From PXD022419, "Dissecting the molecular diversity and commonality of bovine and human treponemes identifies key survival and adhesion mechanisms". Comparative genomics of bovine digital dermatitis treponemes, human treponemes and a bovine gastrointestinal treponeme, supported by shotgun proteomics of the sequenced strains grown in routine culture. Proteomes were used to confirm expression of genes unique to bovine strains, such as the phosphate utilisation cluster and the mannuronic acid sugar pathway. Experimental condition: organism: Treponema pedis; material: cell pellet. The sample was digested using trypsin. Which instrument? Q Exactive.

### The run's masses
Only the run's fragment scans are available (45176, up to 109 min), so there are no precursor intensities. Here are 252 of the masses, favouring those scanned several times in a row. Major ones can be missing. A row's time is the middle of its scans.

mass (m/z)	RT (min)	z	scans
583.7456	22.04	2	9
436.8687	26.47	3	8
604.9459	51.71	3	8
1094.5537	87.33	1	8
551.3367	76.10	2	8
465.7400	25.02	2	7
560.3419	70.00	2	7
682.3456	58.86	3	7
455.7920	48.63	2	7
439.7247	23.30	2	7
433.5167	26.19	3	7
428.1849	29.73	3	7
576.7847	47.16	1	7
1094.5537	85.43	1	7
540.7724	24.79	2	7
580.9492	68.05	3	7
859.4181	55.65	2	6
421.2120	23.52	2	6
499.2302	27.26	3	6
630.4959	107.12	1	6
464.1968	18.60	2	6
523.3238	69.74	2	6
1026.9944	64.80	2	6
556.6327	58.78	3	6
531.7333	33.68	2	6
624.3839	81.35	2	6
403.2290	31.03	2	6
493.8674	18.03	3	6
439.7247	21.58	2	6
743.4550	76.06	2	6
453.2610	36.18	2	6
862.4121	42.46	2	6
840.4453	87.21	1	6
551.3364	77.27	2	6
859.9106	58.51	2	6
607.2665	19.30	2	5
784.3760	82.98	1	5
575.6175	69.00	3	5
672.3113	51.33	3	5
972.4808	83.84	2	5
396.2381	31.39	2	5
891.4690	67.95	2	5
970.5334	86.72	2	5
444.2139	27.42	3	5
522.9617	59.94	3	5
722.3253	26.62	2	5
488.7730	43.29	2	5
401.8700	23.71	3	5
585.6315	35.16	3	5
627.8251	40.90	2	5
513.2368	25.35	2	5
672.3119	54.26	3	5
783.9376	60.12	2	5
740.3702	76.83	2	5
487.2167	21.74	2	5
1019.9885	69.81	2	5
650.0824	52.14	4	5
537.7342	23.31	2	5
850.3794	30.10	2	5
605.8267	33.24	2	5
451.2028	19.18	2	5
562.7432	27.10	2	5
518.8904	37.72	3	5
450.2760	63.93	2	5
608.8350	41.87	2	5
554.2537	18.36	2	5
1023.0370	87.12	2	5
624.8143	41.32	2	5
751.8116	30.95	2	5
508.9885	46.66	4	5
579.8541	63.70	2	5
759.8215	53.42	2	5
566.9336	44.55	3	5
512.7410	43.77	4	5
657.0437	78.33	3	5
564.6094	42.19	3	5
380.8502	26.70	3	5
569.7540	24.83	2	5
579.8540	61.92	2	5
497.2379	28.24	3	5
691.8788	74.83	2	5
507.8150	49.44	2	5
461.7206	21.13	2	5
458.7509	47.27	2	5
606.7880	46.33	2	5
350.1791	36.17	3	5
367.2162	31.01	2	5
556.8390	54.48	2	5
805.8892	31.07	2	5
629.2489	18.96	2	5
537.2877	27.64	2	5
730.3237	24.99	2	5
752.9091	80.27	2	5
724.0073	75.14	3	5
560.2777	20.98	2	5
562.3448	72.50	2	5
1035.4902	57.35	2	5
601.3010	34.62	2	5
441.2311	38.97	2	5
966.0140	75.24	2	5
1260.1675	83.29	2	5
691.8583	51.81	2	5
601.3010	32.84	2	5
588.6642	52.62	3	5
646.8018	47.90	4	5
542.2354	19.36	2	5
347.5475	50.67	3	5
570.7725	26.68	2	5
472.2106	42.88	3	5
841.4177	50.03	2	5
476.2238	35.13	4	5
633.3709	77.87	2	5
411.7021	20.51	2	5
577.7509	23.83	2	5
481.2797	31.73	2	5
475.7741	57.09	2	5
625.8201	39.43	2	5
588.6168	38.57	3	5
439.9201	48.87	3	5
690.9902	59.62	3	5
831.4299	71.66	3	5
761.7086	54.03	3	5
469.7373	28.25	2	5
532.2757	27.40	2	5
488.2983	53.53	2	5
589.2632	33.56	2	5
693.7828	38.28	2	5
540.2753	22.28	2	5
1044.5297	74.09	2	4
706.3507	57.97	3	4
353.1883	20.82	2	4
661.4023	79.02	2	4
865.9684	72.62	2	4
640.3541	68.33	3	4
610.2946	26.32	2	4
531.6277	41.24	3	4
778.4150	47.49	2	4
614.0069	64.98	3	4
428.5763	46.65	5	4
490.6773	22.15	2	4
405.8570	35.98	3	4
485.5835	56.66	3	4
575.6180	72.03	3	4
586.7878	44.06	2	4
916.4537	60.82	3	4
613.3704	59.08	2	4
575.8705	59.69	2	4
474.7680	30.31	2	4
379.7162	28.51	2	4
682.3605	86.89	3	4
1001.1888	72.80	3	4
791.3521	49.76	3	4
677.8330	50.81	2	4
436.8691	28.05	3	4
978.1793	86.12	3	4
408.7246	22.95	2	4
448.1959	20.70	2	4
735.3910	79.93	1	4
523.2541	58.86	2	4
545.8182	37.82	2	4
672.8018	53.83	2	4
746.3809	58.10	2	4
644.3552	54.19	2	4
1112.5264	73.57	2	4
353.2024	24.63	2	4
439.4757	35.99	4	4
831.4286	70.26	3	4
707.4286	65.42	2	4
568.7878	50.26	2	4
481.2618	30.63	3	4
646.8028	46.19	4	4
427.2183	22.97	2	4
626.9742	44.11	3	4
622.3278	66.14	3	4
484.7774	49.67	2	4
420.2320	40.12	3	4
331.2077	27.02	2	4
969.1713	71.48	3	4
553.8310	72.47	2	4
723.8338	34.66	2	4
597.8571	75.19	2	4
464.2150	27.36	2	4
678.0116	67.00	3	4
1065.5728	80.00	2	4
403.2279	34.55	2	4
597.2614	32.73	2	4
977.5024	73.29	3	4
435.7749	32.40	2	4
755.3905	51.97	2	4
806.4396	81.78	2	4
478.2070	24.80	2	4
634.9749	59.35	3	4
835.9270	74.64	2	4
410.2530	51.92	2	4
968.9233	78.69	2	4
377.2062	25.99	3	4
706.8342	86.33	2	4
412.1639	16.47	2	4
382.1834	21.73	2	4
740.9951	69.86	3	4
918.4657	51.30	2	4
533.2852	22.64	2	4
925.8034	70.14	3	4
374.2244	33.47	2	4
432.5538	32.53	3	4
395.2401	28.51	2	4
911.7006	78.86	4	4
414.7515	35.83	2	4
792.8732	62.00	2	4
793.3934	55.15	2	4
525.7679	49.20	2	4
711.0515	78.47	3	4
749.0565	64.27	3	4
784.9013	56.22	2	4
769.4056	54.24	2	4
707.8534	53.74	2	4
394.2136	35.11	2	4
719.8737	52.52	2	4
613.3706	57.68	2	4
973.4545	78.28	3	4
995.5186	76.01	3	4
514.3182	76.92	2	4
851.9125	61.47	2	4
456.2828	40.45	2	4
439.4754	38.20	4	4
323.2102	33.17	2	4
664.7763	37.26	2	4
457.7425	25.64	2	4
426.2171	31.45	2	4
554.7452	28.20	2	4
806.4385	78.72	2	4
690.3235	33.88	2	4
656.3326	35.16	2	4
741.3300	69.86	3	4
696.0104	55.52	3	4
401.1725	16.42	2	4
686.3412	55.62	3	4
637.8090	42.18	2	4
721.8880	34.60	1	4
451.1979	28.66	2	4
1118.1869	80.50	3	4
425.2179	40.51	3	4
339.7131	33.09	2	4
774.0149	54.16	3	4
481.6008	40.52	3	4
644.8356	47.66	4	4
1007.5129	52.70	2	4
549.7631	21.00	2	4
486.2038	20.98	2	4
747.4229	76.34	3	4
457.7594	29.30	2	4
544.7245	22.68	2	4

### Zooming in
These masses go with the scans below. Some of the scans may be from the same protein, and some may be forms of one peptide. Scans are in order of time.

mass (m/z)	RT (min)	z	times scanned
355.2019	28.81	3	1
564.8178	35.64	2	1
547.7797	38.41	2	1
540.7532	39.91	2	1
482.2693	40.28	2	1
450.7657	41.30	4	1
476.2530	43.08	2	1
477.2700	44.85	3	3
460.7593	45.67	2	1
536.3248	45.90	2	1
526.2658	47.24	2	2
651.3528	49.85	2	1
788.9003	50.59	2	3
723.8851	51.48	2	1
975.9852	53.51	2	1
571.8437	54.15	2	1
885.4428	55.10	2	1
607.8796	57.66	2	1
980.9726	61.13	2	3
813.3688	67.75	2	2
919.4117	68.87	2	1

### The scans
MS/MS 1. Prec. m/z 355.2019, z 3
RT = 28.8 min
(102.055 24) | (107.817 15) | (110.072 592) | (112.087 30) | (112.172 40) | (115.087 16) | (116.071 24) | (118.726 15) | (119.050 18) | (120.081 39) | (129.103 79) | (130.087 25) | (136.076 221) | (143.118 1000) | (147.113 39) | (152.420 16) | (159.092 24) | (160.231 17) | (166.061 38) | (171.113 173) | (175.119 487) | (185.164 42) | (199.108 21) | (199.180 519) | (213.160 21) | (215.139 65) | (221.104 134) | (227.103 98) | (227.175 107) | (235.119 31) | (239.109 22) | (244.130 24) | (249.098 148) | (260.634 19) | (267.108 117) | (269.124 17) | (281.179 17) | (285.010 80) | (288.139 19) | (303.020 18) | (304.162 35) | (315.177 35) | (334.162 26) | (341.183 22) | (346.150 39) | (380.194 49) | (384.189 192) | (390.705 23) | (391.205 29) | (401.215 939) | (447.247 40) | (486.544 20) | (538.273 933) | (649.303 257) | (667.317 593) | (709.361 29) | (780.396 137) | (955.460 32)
Likeliest peptide: AVLIEHPER, 99%
Peak identities: 143.12 [a2], 401.22 [y3], 538.27 [y4], 667.32 [y5], 110.07 [immonium H], 199.18 [int(LI-CO)], 175.12 [y1], 649.30 [y5-H2O], 384.19 [y3-NH3], 171.11 [b2], 249.10 [int(EH-H2O)], 780.40 [y6], 267.11 [int(EH)], 227.18 [int(LI)], 227.10 [int(PE)], 380.19 [int(IEH)], 185.16 [int(VL-CO)], 447.25 [y7++], 304.16 [y2], 235.12 [int(HP)], 112.09 [immonium R-NH3], 334.16 [y5++], 102.06 [immonium E], 390.71 [y6++], 213.16 [int(VL)], 199.11 [int(PE-CO)], 260.63 [y4-H2O++]

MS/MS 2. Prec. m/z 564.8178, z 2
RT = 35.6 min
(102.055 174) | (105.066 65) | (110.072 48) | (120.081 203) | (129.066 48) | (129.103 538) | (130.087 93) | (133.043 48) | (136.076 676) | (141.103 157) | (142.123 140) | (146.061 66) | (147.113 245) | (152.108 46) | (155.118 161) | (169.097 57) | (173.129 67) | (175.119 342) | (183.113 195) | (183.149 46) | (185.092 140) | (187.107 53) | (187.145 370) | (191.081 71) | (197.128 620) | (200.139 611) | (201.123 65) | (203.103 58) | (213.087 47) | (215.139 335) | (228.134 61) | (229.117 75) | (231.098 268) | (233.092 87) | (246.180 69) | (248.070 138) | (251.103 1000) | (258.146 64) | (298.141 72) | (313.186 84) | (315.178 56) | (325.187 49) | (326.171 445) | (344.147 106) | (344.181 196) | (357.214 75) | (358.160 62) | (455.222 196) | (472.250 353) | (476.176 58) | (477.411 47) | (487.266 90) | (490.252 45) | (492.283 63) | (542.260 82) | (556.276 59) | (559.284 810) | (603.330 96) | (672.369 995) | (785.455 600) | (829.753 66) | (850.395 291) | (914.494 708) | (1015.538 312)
Likeliest peptide: ITEILSPAER, 99%
Peak identities: 672.37 [y6], 559.28 [y5], 914.49 [y8], 197.13 [b2-H2O], 785.46 [y7], 326.17 [b3-H2O], 187.15 [a2], 472.25 [y4], 175.12 [y1], 215.14 [b2], 1015.54 [y9], 231.10 [int(TE)], 344.18 [b3], 455.22 [y4-NH3], 183.11 [int(LS-H2O)], 102.06 [immonium E], 141.10 [int(PA-CO)], 185.09 [int(SP)], 542.26 [y5-NH3], 298.14 [int(PAE)], 173.13 [int(LS-CO)], 201.12 [int(LS)], 203.10 [int(TE-CO)], 169.10 [int(PA)], 213.09 [int(TE-H2O)]

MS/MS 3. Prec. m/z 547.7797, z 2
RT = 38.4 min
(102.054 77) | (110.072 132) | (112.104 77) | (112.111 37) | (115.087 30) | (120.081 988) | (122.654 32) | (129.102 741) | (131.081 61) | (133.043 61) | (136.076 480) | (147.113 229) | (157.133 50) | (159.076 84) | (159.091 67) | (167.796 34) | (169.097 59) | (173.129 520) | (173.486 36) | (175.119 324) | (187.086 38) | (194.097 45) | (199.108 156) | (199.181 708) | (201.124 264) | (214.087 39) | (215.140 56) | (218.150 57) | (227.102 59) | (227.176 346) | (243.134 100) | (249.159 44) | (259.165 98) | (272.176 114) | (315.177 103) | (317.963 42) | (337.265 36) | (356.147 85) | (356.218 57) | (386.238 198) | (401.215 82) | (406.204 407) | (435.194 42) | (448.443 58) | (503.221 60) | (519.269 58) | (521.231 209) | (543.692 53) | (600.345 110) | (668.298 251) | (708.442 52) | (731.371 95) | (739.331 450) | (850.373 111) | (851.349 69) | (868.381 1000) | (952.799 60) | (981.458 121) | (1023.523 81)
Likeliest peptide: ILEAFDSSGR, 99%
Peak identities: 868.38 [y8], 120.08 [immonium F], 199.18 [a2], 739.33 [y7], 406.20 [y4], 227.18 [b2], 175.12 [y1], 668.30 [y6], 521.23 [y5], 981.46 [y9], 850.37 [y8-H2O], 243.13 [int(LE)], 102.05 [immonium E], 851.35 [y8-NH3], 503.22 [y5-H2O], 356.22 [b3], 215.14 [int(LE-CO)]

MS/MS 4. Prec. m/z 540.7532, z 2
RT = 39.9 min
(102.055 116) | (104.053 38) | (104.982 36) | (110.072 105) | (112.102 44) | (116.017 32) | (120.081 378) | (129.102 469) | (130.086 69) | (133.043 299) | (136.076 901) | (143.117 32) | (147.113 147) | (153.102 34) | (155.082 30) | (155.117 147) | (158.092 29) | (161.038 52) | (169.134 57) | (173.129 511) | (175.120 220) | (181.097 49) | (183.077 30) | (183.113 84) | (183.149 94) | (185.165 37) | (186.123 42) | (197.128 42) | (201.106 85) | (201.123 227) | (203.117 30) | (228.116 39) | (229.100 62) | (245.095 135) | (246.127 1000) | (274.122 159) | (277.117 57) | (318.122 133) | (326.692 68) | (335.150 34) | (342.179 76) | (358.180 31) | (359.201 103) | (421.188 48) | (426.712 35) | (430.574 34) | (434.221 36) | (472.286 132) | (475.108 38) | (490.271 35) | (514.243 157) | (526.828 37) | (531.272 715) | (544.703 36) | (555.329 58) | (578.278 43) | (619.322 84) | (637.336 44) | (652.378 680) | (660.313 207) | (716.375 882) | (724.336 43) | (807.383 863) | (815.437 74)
Likeliest peptide: C[+57.0215]LFEPVC[+57.0215]R, 99%
Peak identities: 246.13 [a2], 807.38 [y6], 531.27 [y4], 120.08 [immonium F], 133.04 [a1], 175.12 [y1], 660.31 [y5], 274.12 [b2], 514.24 [y4-NH3], 318.12 [y2-NH3], 102.06 [immonium E], 169.13 [int(PV-CO)], 277.12 [int(FE)], 421.19 [b3], 197.13 [int(PV)], 434.22 [y3], 335.15 [y2], 158.09 [y1-NH3]

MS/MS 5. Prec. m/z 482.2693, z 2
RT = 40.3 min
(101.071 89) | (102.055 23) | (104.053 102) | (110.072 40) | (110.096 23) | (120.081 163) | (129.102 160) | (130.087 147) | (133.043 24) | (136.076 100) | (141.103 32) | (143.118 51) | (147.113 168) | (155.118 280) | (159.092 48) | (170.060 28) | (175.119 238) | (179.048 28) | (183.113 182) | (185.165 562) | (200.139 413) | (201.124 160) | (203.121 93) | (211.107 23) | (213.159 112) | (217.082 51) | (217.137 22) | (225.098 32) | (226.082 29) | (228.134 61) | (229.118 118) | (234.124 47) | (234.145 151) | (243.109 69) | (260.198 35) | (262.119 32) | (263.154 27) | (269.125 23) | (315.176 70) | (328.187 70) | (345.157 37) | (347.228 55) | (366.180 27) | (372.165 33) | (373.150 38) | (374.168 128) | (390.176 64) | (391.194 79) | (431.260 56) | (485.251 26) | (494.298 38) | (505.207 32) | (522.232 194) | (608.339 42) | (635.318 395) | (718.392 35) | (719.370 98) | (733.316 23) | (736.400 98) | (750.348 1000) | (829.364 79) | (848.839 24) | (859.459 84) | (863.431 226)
Likeliest peptide: NLQNFLSK, 99%
Peak identities: 200.14 [a2], 147.11 [y1], 120.08 [immonium F], 129.10 [y1-H2O], 234.15 [y2], 130.09 [y1-NH3], 719.37 [y6-NH3], 736.40 [y6], 101.07 [immonium Q], 390.18 [int(QNF)], 228.13 [b2], 347.23 [y3], 608.34 [y5], 494.30 [y4], 718.39 [y6-H2O], 211.11 [b2-NH3]
Likely co-fragmented peptide: VLDLMSER/2 at m/z 481.75, with 175.12 [y1], 213.16 [b2], 328.19 [b3], 391.19 [y3], 522.23 [y4], 635.32 [y5], 750.35 [y6], 863.43 [y7]

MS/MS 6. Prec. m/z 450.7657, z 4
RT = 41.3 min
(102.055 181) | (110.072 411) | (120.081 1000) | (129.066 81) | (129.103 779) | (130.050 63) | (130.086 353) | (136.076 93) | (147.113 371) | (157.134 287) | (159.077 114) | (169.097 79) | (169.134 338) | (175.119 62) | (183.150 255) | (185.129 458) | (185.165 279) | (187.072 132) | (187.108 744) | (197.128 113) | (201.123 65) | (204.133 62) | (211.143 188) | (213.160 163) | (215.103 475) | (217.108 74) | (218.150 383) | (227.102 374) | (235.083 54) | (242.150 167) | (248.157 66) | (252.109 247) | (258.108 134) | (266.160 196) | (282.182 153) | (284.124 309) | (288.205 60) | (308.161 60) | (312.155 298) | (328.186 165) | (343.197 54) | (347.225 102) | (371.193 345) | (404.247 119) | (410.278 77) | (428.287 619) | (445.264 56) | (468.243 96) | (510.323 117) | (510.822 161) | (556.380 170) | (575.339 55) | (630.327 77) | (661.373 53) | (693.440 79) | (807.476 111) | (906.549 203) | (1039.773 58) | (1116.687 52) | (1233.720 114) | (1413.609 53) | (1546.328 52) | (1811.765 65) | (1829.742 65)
Likeliest peptide: LAGEPVDVLVNHKPIAK, 99%
Peak identities: 129.10 [y1-H2O], 428.29 [y4], 185.13 [b2], 110.07 [immonium H], 218.15 [y2], 147.11 [y1], 130.09 [y1-NH3], 371.19 [b4], 284.12 [int(GEP)], 312.16 [int(PVD)], 157.13 [a2], 906.55 [y8], 102.06 [immonium E], 556.38 [y5], 242.15 [b3], 328.19 [int(DVL)], 282.18 [int(PIA)], 258.11 [int(AGE)], 404.25 [y7++], 510.32 [y9++], 1233.72 [y11], 807.48 [y7], 347.23 [y6++], 468.24 [b5], 693.44 [y6], 410.28 [y4-H2O], 201.12 [y2-NH3], 445.26 [y8-NH3++], 343.20 [a4]

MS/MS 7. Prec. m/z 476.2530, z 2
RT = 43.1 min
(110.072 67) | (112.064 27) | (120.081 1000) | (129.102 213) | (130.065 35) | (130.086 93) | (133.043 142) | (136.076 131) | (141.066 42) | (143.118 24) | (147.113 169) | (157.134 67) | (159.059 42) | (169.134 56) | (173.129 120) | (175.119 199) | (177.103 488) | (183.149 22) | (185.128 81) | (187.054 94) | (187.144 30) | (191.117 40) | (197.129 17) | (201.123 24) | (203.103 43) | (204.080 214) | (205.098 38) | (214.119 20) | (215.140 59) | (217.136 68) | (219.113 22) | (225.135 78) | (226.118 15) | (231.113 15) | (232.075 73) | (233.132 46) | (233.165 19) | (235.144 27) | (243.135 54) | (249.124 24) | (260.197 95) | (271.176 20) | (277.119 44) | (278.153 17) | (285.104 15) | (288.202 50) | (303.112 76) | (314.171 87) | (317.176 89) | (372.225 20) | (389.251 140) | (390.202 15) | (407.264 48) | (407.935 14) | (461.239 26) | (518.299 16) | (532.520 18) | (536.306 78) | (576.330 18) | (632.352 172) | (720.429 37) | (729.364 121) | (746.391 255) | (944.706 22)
Likeliest peptide: C[+57.0215]AAIEFLK, 99%
Peak identities: 120.08 [immonium F], 204.08 [a2], 129.10 [y1-H2O], 147.11 [y1], 133.04 [a1], 389.25 [y3-H2O], 260.20 [y2], 130.09 [y1-NH3], 314.17 [int(AIE)], 536.31 [y4], 303.11 [b3], 232.08 [b2], 407.26 [y3], 720.43 [y6], 461.24 [int(AIEF)], 518.30 [y4-H2O], 285.10 [b3-H2O], 390.20 [int(IEF)]

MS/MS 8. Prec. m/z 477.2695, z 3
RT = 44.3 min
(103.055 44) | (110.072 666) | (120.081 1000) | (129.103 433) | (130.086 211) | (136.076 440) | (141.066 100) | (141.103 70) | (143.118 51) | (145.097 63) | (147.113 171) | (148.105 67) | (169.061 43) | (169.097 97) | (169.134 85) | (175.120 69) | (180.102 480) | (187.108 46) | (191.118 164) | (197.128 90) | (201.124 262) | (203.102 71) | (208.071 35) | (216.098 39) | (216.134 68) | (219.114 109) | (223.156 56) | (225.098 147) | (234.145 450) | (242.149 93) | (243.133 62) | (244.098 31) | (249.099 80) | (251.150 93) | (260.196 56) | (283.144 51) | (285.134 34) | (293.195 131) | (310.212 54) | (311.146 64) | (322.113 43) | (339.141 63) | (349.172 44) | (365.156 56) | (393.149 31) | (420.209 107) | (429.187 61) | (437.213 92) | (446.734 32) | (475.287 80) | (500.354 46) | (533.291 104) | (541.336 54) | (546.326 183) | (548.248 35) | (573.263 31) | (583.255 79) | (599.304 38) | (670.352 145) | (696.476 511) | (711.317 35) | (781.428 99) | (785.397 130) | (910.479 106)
Likeliest peptide: KIEGLEDVASQLK, 90%
Peak identities: 129.10 [y1-H2O], 130.09 [y1-NH3], 546.33 [y5], 147.11 [y1], 785.40 [b7], 475.29 [y4], 260.20 [y2], 541.34 [b5]
Likely co-fragmented peptide: ANSHFATAFYQHLADSK/4 at m/z 477.73, with 234.15 [y2], 349.17 [y3], 420.21 [y4], 533.29 [y5], 670.35 [y6]

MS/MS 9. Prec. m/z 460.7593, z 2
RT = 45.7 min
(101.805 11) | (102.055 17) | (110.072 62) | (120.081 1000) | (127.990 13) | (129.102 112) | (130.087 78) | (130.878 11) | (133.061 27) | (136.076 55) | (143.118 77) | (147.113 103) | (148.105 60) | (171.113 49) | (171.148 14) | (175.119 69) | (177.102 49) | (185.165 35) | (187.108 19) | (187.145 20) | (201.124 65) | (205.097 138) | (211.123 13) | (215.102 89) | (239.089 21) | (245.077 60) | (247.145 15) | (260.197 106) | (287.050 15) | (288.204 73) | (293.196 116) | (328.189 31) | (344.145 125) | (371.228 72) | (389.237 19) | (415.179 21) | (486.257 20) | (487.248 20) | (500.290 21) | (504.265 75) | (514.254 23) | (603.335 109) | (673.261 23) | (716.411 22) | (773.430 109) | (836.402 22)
Likeliest peptide: FGIVDEIK, 99%
Peak identities: 120.08 [immonium F], 205.10 [b2], 344.15 [int(VDE)], 129.10 [y1-H2O], 603.34 [y5], 773.43 [y7], 260.20 [y2], 147.11 [y1], 215.10 [int(VD)], 130.09 [y1-NH3], 143.12 [int(GI-CO)], 504.27 [y4], 371.23 [y3-H2O], 245.08 [int(DE)], 171.11 [int(GI)], 177.10 [a2], 328.19 [int(IVD)], 716.41 [y6], 486.26 [y4-H2O], 187.11 [int(VD-CO)], 389.24 [y3], 102.06 [immonium E]

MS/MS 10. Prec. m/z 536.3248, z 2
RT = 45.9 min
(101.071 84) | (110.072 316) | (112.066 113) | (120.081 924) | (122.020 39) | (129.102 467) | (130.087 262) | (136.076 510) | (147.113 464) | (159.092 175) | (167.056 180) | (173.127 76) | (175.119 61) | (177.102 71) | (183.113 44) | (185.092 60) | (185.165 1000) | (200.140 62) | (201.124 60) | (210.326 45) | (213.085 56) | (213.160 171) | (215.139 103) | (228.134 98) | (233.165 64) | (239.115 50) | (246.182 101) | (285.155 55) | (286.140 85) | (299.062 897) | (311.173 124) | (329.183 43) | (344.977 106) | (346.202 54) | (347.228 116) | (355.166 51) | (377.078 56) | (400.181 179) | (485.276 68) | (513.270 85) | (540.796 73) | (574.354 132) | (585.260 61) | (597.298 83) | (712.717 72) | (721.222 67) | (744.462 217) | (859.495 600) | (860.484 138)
Likeliest peptide: VLDGINLTVK, 99%
Peak identities: 185.17 [a2], 859.50 [y8], 129.10 [y1-H2O], 147.11 [y1], 130.09 [y1-NH3], 744.46 [y7], 400.18 [int(DGIN)], 213.16 [b2], 574.35 [y5], 311.17 [int(NLT-H2O)], 347.23 [y3], 246.18 [y2], 286.14 [int(LDG)], 285.16 [int(GIN)], 329.18 [int(NLT)]

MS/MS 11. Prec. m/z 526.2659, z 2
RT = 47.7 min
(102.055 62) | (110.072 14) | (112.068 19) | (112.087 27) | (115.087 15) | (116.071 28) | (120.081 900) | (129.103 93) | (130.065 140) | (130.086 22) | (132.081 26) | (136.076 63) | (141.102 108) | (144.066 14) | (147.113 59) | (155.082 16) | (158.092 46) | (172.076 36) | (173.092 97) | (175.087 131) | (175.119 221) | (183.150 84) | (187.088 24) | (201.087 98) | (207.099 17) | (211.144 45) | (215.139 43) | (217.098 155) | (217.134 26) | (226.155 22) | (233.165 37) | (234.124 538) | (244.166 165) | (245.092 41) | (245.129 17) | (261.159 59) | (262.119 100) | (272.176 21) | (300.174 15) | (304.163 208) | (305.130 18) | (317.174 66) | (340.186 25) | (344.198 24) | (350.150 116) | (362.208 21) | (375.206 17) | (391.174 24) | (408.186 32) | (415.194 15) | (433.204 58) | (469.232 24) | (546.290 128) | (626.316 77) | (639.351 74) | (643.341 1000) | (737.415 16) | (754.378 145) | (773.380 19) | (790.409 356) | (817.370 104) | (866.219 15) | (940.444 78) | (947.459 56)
Likeliest peptide: NFFPLEER, 99%
Peak identities: 643.34 [y5], 120.08 [immonium F], 234.12 [a2], 790.41 [y6], 175.12 [y1], 304.16 [y2], 546.29 [y4], 262.12 [b2], 183.15 [int(PL-CO)], 626.32 [y5-NH3], 102.06 [immonium E], 433.20 [y3], 158.09 [y1-NH3], 211.14 [int(PL)], 245.09 [b2-NH3], 112.09 [immonium R-NH3], 217.13 [int(FP-CO)], 340.19 [int(PLE)], 391.17 [b3-H2O], 469.23 [int(PLEE)], 773.38 [y6-NH3], 245.13 [int(FP)], 415.19 [y3-H2O]

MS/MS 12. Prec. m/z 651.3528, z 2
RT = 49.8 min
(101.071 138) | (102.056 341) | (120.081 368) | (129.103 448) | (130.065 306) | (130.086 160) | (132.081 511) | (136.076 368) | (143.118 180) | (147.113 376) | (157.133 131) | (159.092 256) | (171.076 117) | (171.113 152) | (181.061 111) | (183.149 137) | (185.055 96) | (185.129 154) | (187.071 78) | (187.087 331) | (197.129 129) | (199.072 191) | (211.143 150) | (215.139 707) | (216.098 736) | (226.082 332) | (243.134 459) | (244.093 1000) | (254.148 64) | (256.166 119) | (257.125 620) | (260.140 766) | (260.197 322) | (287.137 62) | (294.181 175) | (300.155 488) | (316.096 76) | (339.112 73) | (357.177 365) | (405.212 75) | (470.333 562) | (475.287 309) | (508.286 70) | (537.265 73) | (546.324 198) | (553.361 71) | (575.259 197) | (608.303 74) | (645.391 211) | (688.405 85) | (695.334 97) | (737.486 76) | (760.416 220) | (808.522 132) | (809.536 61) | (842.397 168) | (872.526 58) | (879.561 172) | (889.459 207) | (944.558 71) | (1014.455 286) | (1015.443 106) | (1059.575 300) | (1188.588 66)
Compared with scan 8, the neutral mass is about 128.10 Da lighter. Shared peaks include scan 8's y1, y2, y4 and y5.
Likeliest peptide: IEGLEDVASQLK, 99%
Peak identities: 215.14 [a2], 300.16 [b3], 243.13 [b2], 129.10 [y1-H2O], 147.11 [y1], 102.06 [immonium E], 260.20 [y2], 475.29 [y4], 1059.58 [y10], 760.42 [y7], 645.39 [y6], 889.46 [y8], 546.32 [y5], 130.09 [y1-NH3], 101.07 [immonium Q], 287.14 [int(ASQ)]
Likely co-fragmented peptide: TWGDFSANEFK/2 at m/z 651.30, with 294.18 [y2], 537.27 [y4], 608.30 [y5], 695.33 [y6], 1014.46 [y9]

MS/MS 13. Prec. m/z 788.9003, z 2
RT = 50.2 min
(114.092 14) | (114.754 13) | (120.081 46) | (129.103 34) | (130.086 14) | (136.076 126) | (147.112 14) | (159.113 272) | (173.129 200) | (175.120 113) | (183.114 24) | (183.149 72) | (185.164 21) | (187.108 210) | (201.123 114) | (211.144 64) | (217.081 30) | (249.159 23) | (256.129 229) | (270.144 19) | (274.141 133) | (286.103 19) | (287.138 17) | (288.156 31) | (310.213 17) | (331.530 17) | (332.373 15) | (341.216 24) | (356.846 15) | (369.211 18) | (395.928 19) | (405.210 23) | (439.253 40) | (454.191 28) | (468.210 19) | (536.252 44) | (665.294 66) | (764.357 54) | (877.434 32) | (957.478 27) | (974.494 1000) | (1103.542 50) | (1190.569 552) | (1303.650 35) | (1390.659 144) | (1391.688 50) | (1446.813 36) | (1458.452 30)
Likeliest peptide: SVSISEPIVEMTER, 99%
Peak identities: 974.49 [y8], 1190.57 [y10], 159.11 [a2], 256.13 [b3-H2O], 187.11 [b2], 173.13 [int(SI-CO)], 274.14 [b3], 201.12 [int(SI)], 175.12 [y1], 183.15 [int(PI-CO)], 665.29 [y5], 211.14 [int(PI)], 764.36 [y6], 1103.54 [y9], 536.25 [y4], 439.25 [int(EPIV)], 1303.65 [y11], 877.43 [y7], 288.16 [int(SIS)], 217.08 [int(SE)], 957.48 [y8-NH3], 183.11 [int(SI-H2O)], 405.21 [y3], 270.14 [int(SIS-H2O)], 369.21 [b4-H2O], 287.14 [y2-NH3], 310.21 [int(PIV)]

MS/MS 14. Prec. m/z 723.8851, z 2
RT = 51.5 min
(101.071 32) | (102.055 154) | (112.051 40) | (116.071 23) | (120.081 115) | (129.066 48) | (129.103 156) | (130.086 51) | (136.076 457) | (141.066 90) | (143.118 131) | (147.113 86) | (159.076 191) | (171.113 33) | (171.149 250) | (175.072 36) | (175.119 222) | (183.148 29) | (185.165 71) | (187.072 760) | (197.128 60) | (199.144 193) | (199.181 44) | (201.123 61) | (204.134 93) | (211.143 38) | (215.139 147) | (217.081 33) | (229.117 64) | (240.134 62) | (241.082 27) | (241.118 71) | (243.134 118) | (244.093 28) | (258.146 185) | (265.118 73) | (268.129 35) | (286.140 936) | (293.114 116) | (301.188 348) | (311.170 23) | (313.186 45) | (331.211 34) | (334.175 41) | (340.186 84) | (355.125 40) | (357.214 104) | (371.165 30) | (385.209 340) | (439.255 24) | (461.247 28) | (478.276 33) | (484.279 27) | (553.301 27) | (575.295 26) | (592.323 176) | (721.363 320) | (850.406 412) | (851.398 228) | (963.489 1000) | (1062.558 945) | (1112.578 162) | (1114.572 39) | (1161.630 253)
Likeliest peptide: GEVVVIEENFGVR, 99%
Peak identities: 963.49 [y8], 1062.56 [y9], 286.14 [b3], 187.07 [b2], 850.41 [y7], 385.21 [b4], 721.36 [y6], 1161.63 [y10], 171.15 [int(VV-CO)], 175.12 [y1], 199.14 [int(VV)], 159.08 [a2], 258.15 [a3], 592.32 [y5], 102.06 [immonium E], 215.14 [int(IE-CO)], 243.13 [int(IE)], 120.08 [immonium F], 357.21 [a4], 229.12 [int(EV)], 201.12 [int(EV-CO)], 268.13 [b3-H2O], 331.21 [y3], 478.28 [y4], 244.09 [int(EN)], 461.25 [y4-NH3], 484.28 [b5], 575.30 [y5-NH3]

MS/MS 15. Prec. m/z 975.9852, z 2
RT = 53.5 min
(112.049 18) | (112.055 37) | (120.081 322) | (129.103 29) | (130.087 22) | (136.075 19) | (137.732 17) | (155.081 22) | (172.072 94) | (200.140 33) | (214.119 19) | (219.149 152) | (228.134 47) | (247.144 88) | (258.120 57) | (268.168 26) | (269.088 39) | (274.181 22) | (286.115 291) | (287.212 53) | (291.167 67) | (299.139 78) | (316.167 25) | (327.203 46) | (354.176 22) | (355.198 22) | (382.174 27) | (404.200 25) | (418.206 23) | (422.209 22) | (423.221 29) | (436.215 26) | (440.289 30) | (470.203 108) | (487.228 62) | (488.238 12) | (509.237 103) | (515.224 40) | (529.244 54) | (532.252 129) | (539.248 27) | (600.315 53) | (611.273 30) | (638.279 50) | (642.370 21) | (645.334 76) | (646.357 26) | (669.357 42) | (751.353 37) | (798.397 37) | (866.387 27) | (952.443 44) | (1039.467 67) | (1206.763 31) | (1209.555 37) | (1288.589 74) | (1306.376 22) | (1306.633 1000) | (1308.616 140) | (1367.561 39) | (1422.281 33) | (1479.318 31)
Likeliest peptide: FVNGNIPGLSSNLESMSGK, 99%
Peak identities: 1306.63 [y13], 120.08 [immonium F], 286.12 [int(NGN)], 219.15 [a2], 532.25 [b5], 509.24 [y5], 172.07 [int(NG)], 247.14 [b2], 645.33 [b6], 1039.47 [y10], 291.17 [y3], 638.28 [y6], 228.13 [int(NI)], 952.44 [y9], 515.22 [b5-NH3], 751.35 [y7], 1209.56 [y12], 200.14 [int(NI-CO)], 129.10 [y1-H2O], 404.20 [y4-H2O], 418.21 [b4], 130.09 [y1-NH3], 422.21 [y4], 355.20 [int(PGLS)], 155.08 [int(PG)], 214.12 [int(VN)]

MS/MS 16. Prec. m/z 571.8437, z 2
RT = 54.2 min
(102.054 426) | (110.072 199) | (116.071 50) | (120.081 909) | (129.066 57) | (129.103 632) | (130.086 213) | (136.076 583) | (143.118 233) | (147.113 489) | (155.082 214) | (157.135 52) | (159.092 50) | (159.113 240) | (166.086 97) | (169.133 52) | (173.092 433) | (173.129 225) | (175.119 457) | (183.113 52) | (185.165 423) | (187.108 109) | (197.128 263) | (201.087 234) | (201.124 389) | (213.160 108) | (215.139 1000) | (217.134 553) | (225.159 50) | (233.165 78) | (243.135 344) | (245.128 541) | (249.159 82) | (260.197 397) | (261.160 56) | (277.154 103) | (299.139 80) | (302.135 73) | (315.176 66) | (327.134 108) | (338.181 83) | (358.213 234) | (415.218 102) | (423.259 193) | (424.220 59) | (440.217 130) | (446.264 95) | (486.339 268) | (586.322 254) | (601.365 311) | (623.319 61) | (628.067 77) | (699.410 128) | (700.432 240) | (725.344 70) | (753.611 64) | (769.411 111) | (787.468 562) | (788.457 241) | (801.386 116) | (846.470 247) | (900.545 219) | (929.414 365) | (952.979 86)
Likeliest peptide: EIISVDLVVR, 99%
Peak identities: 215.14 [a2], 787.47 [y7], 175.12 [y1], 102.05 [a1], 243.14 [b2], 601.37 [y5], 486.34 [y4], 700.43 [y6], 900.55 [y8], 415.22 [int(ISVD)], 302.14 [int(SVD)]

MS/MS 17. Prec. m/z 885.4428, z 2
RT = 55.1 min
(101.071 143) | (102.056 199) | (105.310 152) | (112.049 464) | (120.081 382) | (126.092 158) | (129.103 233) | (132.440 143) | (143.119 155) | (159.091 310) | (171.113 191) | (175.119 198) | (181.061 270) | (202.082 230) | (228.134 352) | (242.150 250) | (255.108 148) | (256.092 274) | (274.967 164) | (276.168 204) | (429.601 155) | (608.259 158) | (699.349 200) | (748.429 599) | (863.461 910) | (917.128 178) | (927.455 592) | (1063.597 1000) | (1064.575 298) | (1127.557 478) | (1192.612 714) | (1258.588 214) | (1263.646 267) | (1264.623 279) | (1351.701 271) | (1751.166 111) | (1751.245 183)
Likeliest peptide: AGLNSAESIDLYLM[+15.9949]TR, 90%
Peak identities: 863.46 [y7-CH4SO], 1192.61 [y10-CH4SO], 927.46 [y7], 1127.56 [y9], 242.15 [b3], 276.17 [y2], 699.35 [y5], 102.06 [immonium E], 175.12 [y1], 101.07 [a2]

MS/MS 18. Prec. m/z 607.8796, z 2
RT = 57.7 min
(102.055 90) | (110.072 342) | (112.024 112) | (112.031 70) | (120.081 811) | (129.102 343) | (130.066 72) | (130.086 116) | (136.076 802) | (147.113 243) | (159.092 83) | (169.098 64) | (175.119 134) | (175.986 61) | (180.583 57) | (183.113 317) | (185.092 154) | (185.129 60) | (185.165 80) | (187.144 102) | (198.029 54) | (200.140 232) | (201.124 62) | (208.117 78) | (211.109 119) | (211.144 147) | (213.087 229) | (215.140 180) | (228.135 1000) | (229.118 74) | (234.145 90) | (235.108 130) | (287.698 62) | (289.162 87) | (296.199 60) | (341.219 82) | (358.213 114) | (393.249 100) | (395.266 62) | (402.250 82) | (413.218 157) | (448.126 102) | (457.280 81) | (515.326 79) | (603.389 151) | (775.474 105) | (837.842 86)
Likeliest peptide: none found

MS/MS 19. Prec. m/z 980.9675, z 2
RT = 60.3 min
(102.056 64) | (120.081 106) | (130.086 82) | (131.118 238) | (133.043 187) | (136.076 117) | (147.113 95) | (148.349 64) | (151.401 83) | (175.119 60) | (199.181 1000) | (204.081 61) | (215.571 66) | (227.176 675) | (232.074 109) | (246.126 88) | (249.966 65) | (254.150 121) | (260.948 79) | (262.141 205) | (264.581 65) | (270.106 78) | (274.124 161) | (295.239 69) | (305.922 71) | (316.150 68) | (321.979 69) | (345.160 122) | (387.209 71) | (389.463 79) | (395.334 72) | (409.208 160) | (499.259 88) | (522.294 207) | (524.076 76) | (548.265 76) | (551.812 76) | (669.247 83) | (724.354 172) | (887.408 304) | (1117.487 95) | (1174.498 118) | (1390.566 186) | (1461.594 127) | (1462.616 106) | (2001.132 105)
Likeliest peptide: LLLC[+57.0215]ASEGTEYSDLFDK, 99%
Peak identities: 199.18 [a2], 227.18 [b2], 887.41 [y7], 522.29 [y4], 262.14 [y2], 133.04 [immonium C(cam)], 724.35 [y6], 274.12 [int(LC[+57.0215])], 409.21 [y3], 345.16 [int(LC[+57.0215]A)], 136.08 [immonium Y], 232.07 [int(C[+57.0215]A)], 120.08 [immonium F], 147.11 [y1], 246.13 [int(LC[+57.0215]-CO)], 130.09 [y1-NH3], 387.21 [int(LLC[+57.0215])], 316.15 [int(SDL)], 102.06 [immonium E], 204.08 [int(C[+57.0215]A-CO)]

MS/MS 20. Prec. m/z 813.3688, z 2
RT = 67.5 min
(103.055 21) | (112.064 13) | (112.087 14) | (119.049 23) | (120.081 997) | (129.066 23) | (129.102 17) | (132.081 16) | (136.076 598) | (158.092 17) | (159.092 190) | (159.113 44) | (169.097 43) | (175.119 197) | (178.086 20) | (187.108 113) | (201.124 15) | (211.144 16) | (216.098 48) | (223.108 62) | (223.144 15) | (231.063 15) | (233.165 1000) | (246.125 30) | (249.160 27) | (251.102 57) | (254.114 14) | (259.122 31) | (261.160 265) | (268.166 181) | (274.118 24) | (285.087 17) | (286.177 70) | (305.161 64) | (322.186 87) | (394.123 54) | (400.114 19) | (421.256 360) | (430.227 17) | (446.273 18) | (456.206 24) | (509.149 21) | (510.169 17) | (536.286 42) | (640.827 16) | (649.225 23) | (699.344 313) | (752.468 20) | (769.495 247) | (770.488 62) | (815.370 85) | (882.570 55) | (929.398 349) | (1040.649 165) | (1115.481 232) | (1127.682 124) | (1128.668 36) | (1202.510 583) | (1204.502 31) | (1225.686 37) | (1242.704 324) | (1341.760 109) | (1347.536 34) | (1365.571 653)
Likeliest peptide: FIYSWDDYDVFR, 99%
Peak identities: 233.17 [a2], 120.08 [immonium F], 1365.57 [y10], 136.08 [immonium Y], 1202.51 [y9], 421.26 [y3], 929.40 [y7], 699.34 [y5], 261.16 [b2], 1115.48 [y8], 175.12 [y1], 159.09 [immonium W], 322.19 [y2], 305.16 [y2-NH3], 223.11 [int(YS-CO)], 251.10 [int(YS)], 394.12 [int(DDY)], 536.29 [y4], 246.13 [int(SW-CO)], 274.12 [int(SW)], 509.15 [int(DDYD)], 158.09 [y1-NH3], 231.06 [int(DD)], 112.09 [immonium R-NH3]

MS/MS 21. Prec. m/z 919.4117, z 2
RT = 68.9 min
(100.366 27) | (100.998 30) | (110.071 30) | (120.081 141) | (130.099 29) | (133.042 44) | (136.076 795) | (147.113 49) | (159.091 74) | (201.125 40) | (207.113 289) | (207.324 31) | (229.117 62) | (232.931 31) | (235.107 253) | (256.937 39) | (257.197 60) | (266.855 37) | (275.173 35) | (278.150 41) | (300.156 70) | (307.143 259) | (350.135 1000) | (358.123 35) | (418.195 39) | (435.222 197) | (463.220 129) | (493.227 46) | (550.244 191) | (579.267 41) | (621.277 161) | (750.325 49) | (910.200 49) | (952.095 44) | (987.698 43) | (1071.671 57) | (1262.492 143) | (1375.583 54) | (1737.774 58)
Likeliest peptide: YADLISDFYEAGWC[+57.0215]K, 99%
Peak identities: 350.14 [b3], 136.08 [immonium Y], 207.11 [a2], 307.14 [y2], 235.11 [b2], 435.22 [a4], 550.24 [y4], 621.28 [y5], 1262.49 [y10], 120.08 [immonium F], 463.22 [b4], 159.09 [immonium W], 300.16 [int(ADL)], 229.12 [int(DL)], 1375.58 [y11], 750.33 [y6], 147.11 [y1], 493.23 [y3], 133.04 [immonium C(cam)], 201.13 [int(IS)]

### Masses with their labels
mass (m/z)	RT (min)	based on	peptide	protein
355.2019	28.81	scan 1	AVLIEHPER	Lipoprotein (S6A876)
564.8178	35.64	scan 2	ITEILSPAER	fliY
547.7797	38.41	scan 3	ILEAFDSSGR	Lipoprotein (S6A876)
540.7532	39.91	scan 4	C[+57.0215]LFEPVC[+57.0215]R	TetR family transcriptional regulator (S5ZY74)
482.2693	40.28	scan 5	NLQNFLSK	Lipoprotein (S6A876)
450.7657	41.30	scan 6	LAGEPVDVLVNHKPIAK	fliY
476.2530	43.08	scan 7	C[+57.0215]AAIEFLK	TetR family transcriptional regulator (S5ZY74)
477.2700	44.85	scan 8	KIEGLEDVASQLK	Lipoprotein (S6A876)
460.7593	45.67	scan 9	FGIVDEIK	a variant or close relative of Ribose/galactose/methyl galactoside import ATP-binding protein (A0AA87NM07)
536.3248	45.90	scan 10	VLDGINLTVK	a variant or close relative of Ribose/galactose/methyl galactoside import ATP-binding protein (A0AA87NM07)
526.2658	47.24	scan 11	NFFPLEER	Lipoprotein (S6A876)
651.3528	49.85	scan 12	IEGLEDVASQLK	Lipoprotein (S6A876)
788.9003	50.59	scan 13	SVSISEPIVEMTER	fliY
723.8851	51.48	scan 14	GEVVVIEENFGVR	fliY
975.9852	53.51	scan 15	FVNGNIPGLSSNLESMSGK	fliY
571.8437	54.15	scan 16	EIISVDLVVR	lysS
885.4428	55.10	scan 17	AGLNSAESIDLYLM[+15.9949]TR	Lipoprotein (S6A876)
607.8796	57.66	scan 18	unassigned	-
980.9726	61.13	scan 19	LLLC[+57.0215]ASEGTEYSDLFDK	TetR family transcriptional regulator (S5ZY74)
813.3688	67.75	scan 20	FIYSWDDYDVFR	lysS
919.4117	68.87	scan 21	YADLISDFYEAGWC[+57.0215]K	TetR family transcriptional regulator (S5ZY74)

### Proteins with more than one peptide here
- Scans 1, 3, 5, 8, 11, 12 and 17: 7 peptides of Lipoprotein (TPE_0848, S6A876, Treponema pedis). These scans cover residues 36-44, 68-85, 118-125, 163-178 and 183-195 of its 315 residues.
- Scans 2, 6, 13, 14 and 15: 5 peptides of Flagellar motor switch protein FliN (fliY, S6A827, Treponema pedis). These scans cover residues 46-78 and 346-385 of its 389 residues.
- Scans 4, 7, 19 and 21: 4 peptides of TetR family transcriptional regulator (TPE_0472, S5ZY74, Treponema pedis). These scans cover residues 25-32, 122-138, 179-186 and 196-210 of its 219 residues.
- Scans 9 and 10: 2 peptides of Ribose/galactose/methyl galactoside import ATP-binding protein (HMPREF9195_01200, A0AA87NM07, Treponema medium) or of its close relatives.
- Scans 16 and 20: 2 peptides of Lysine--tRNA ligase (lysS, A0AA87TFK7, Treponema medium). These scans cover residues 50-59 and 70-81 of its 533 residues.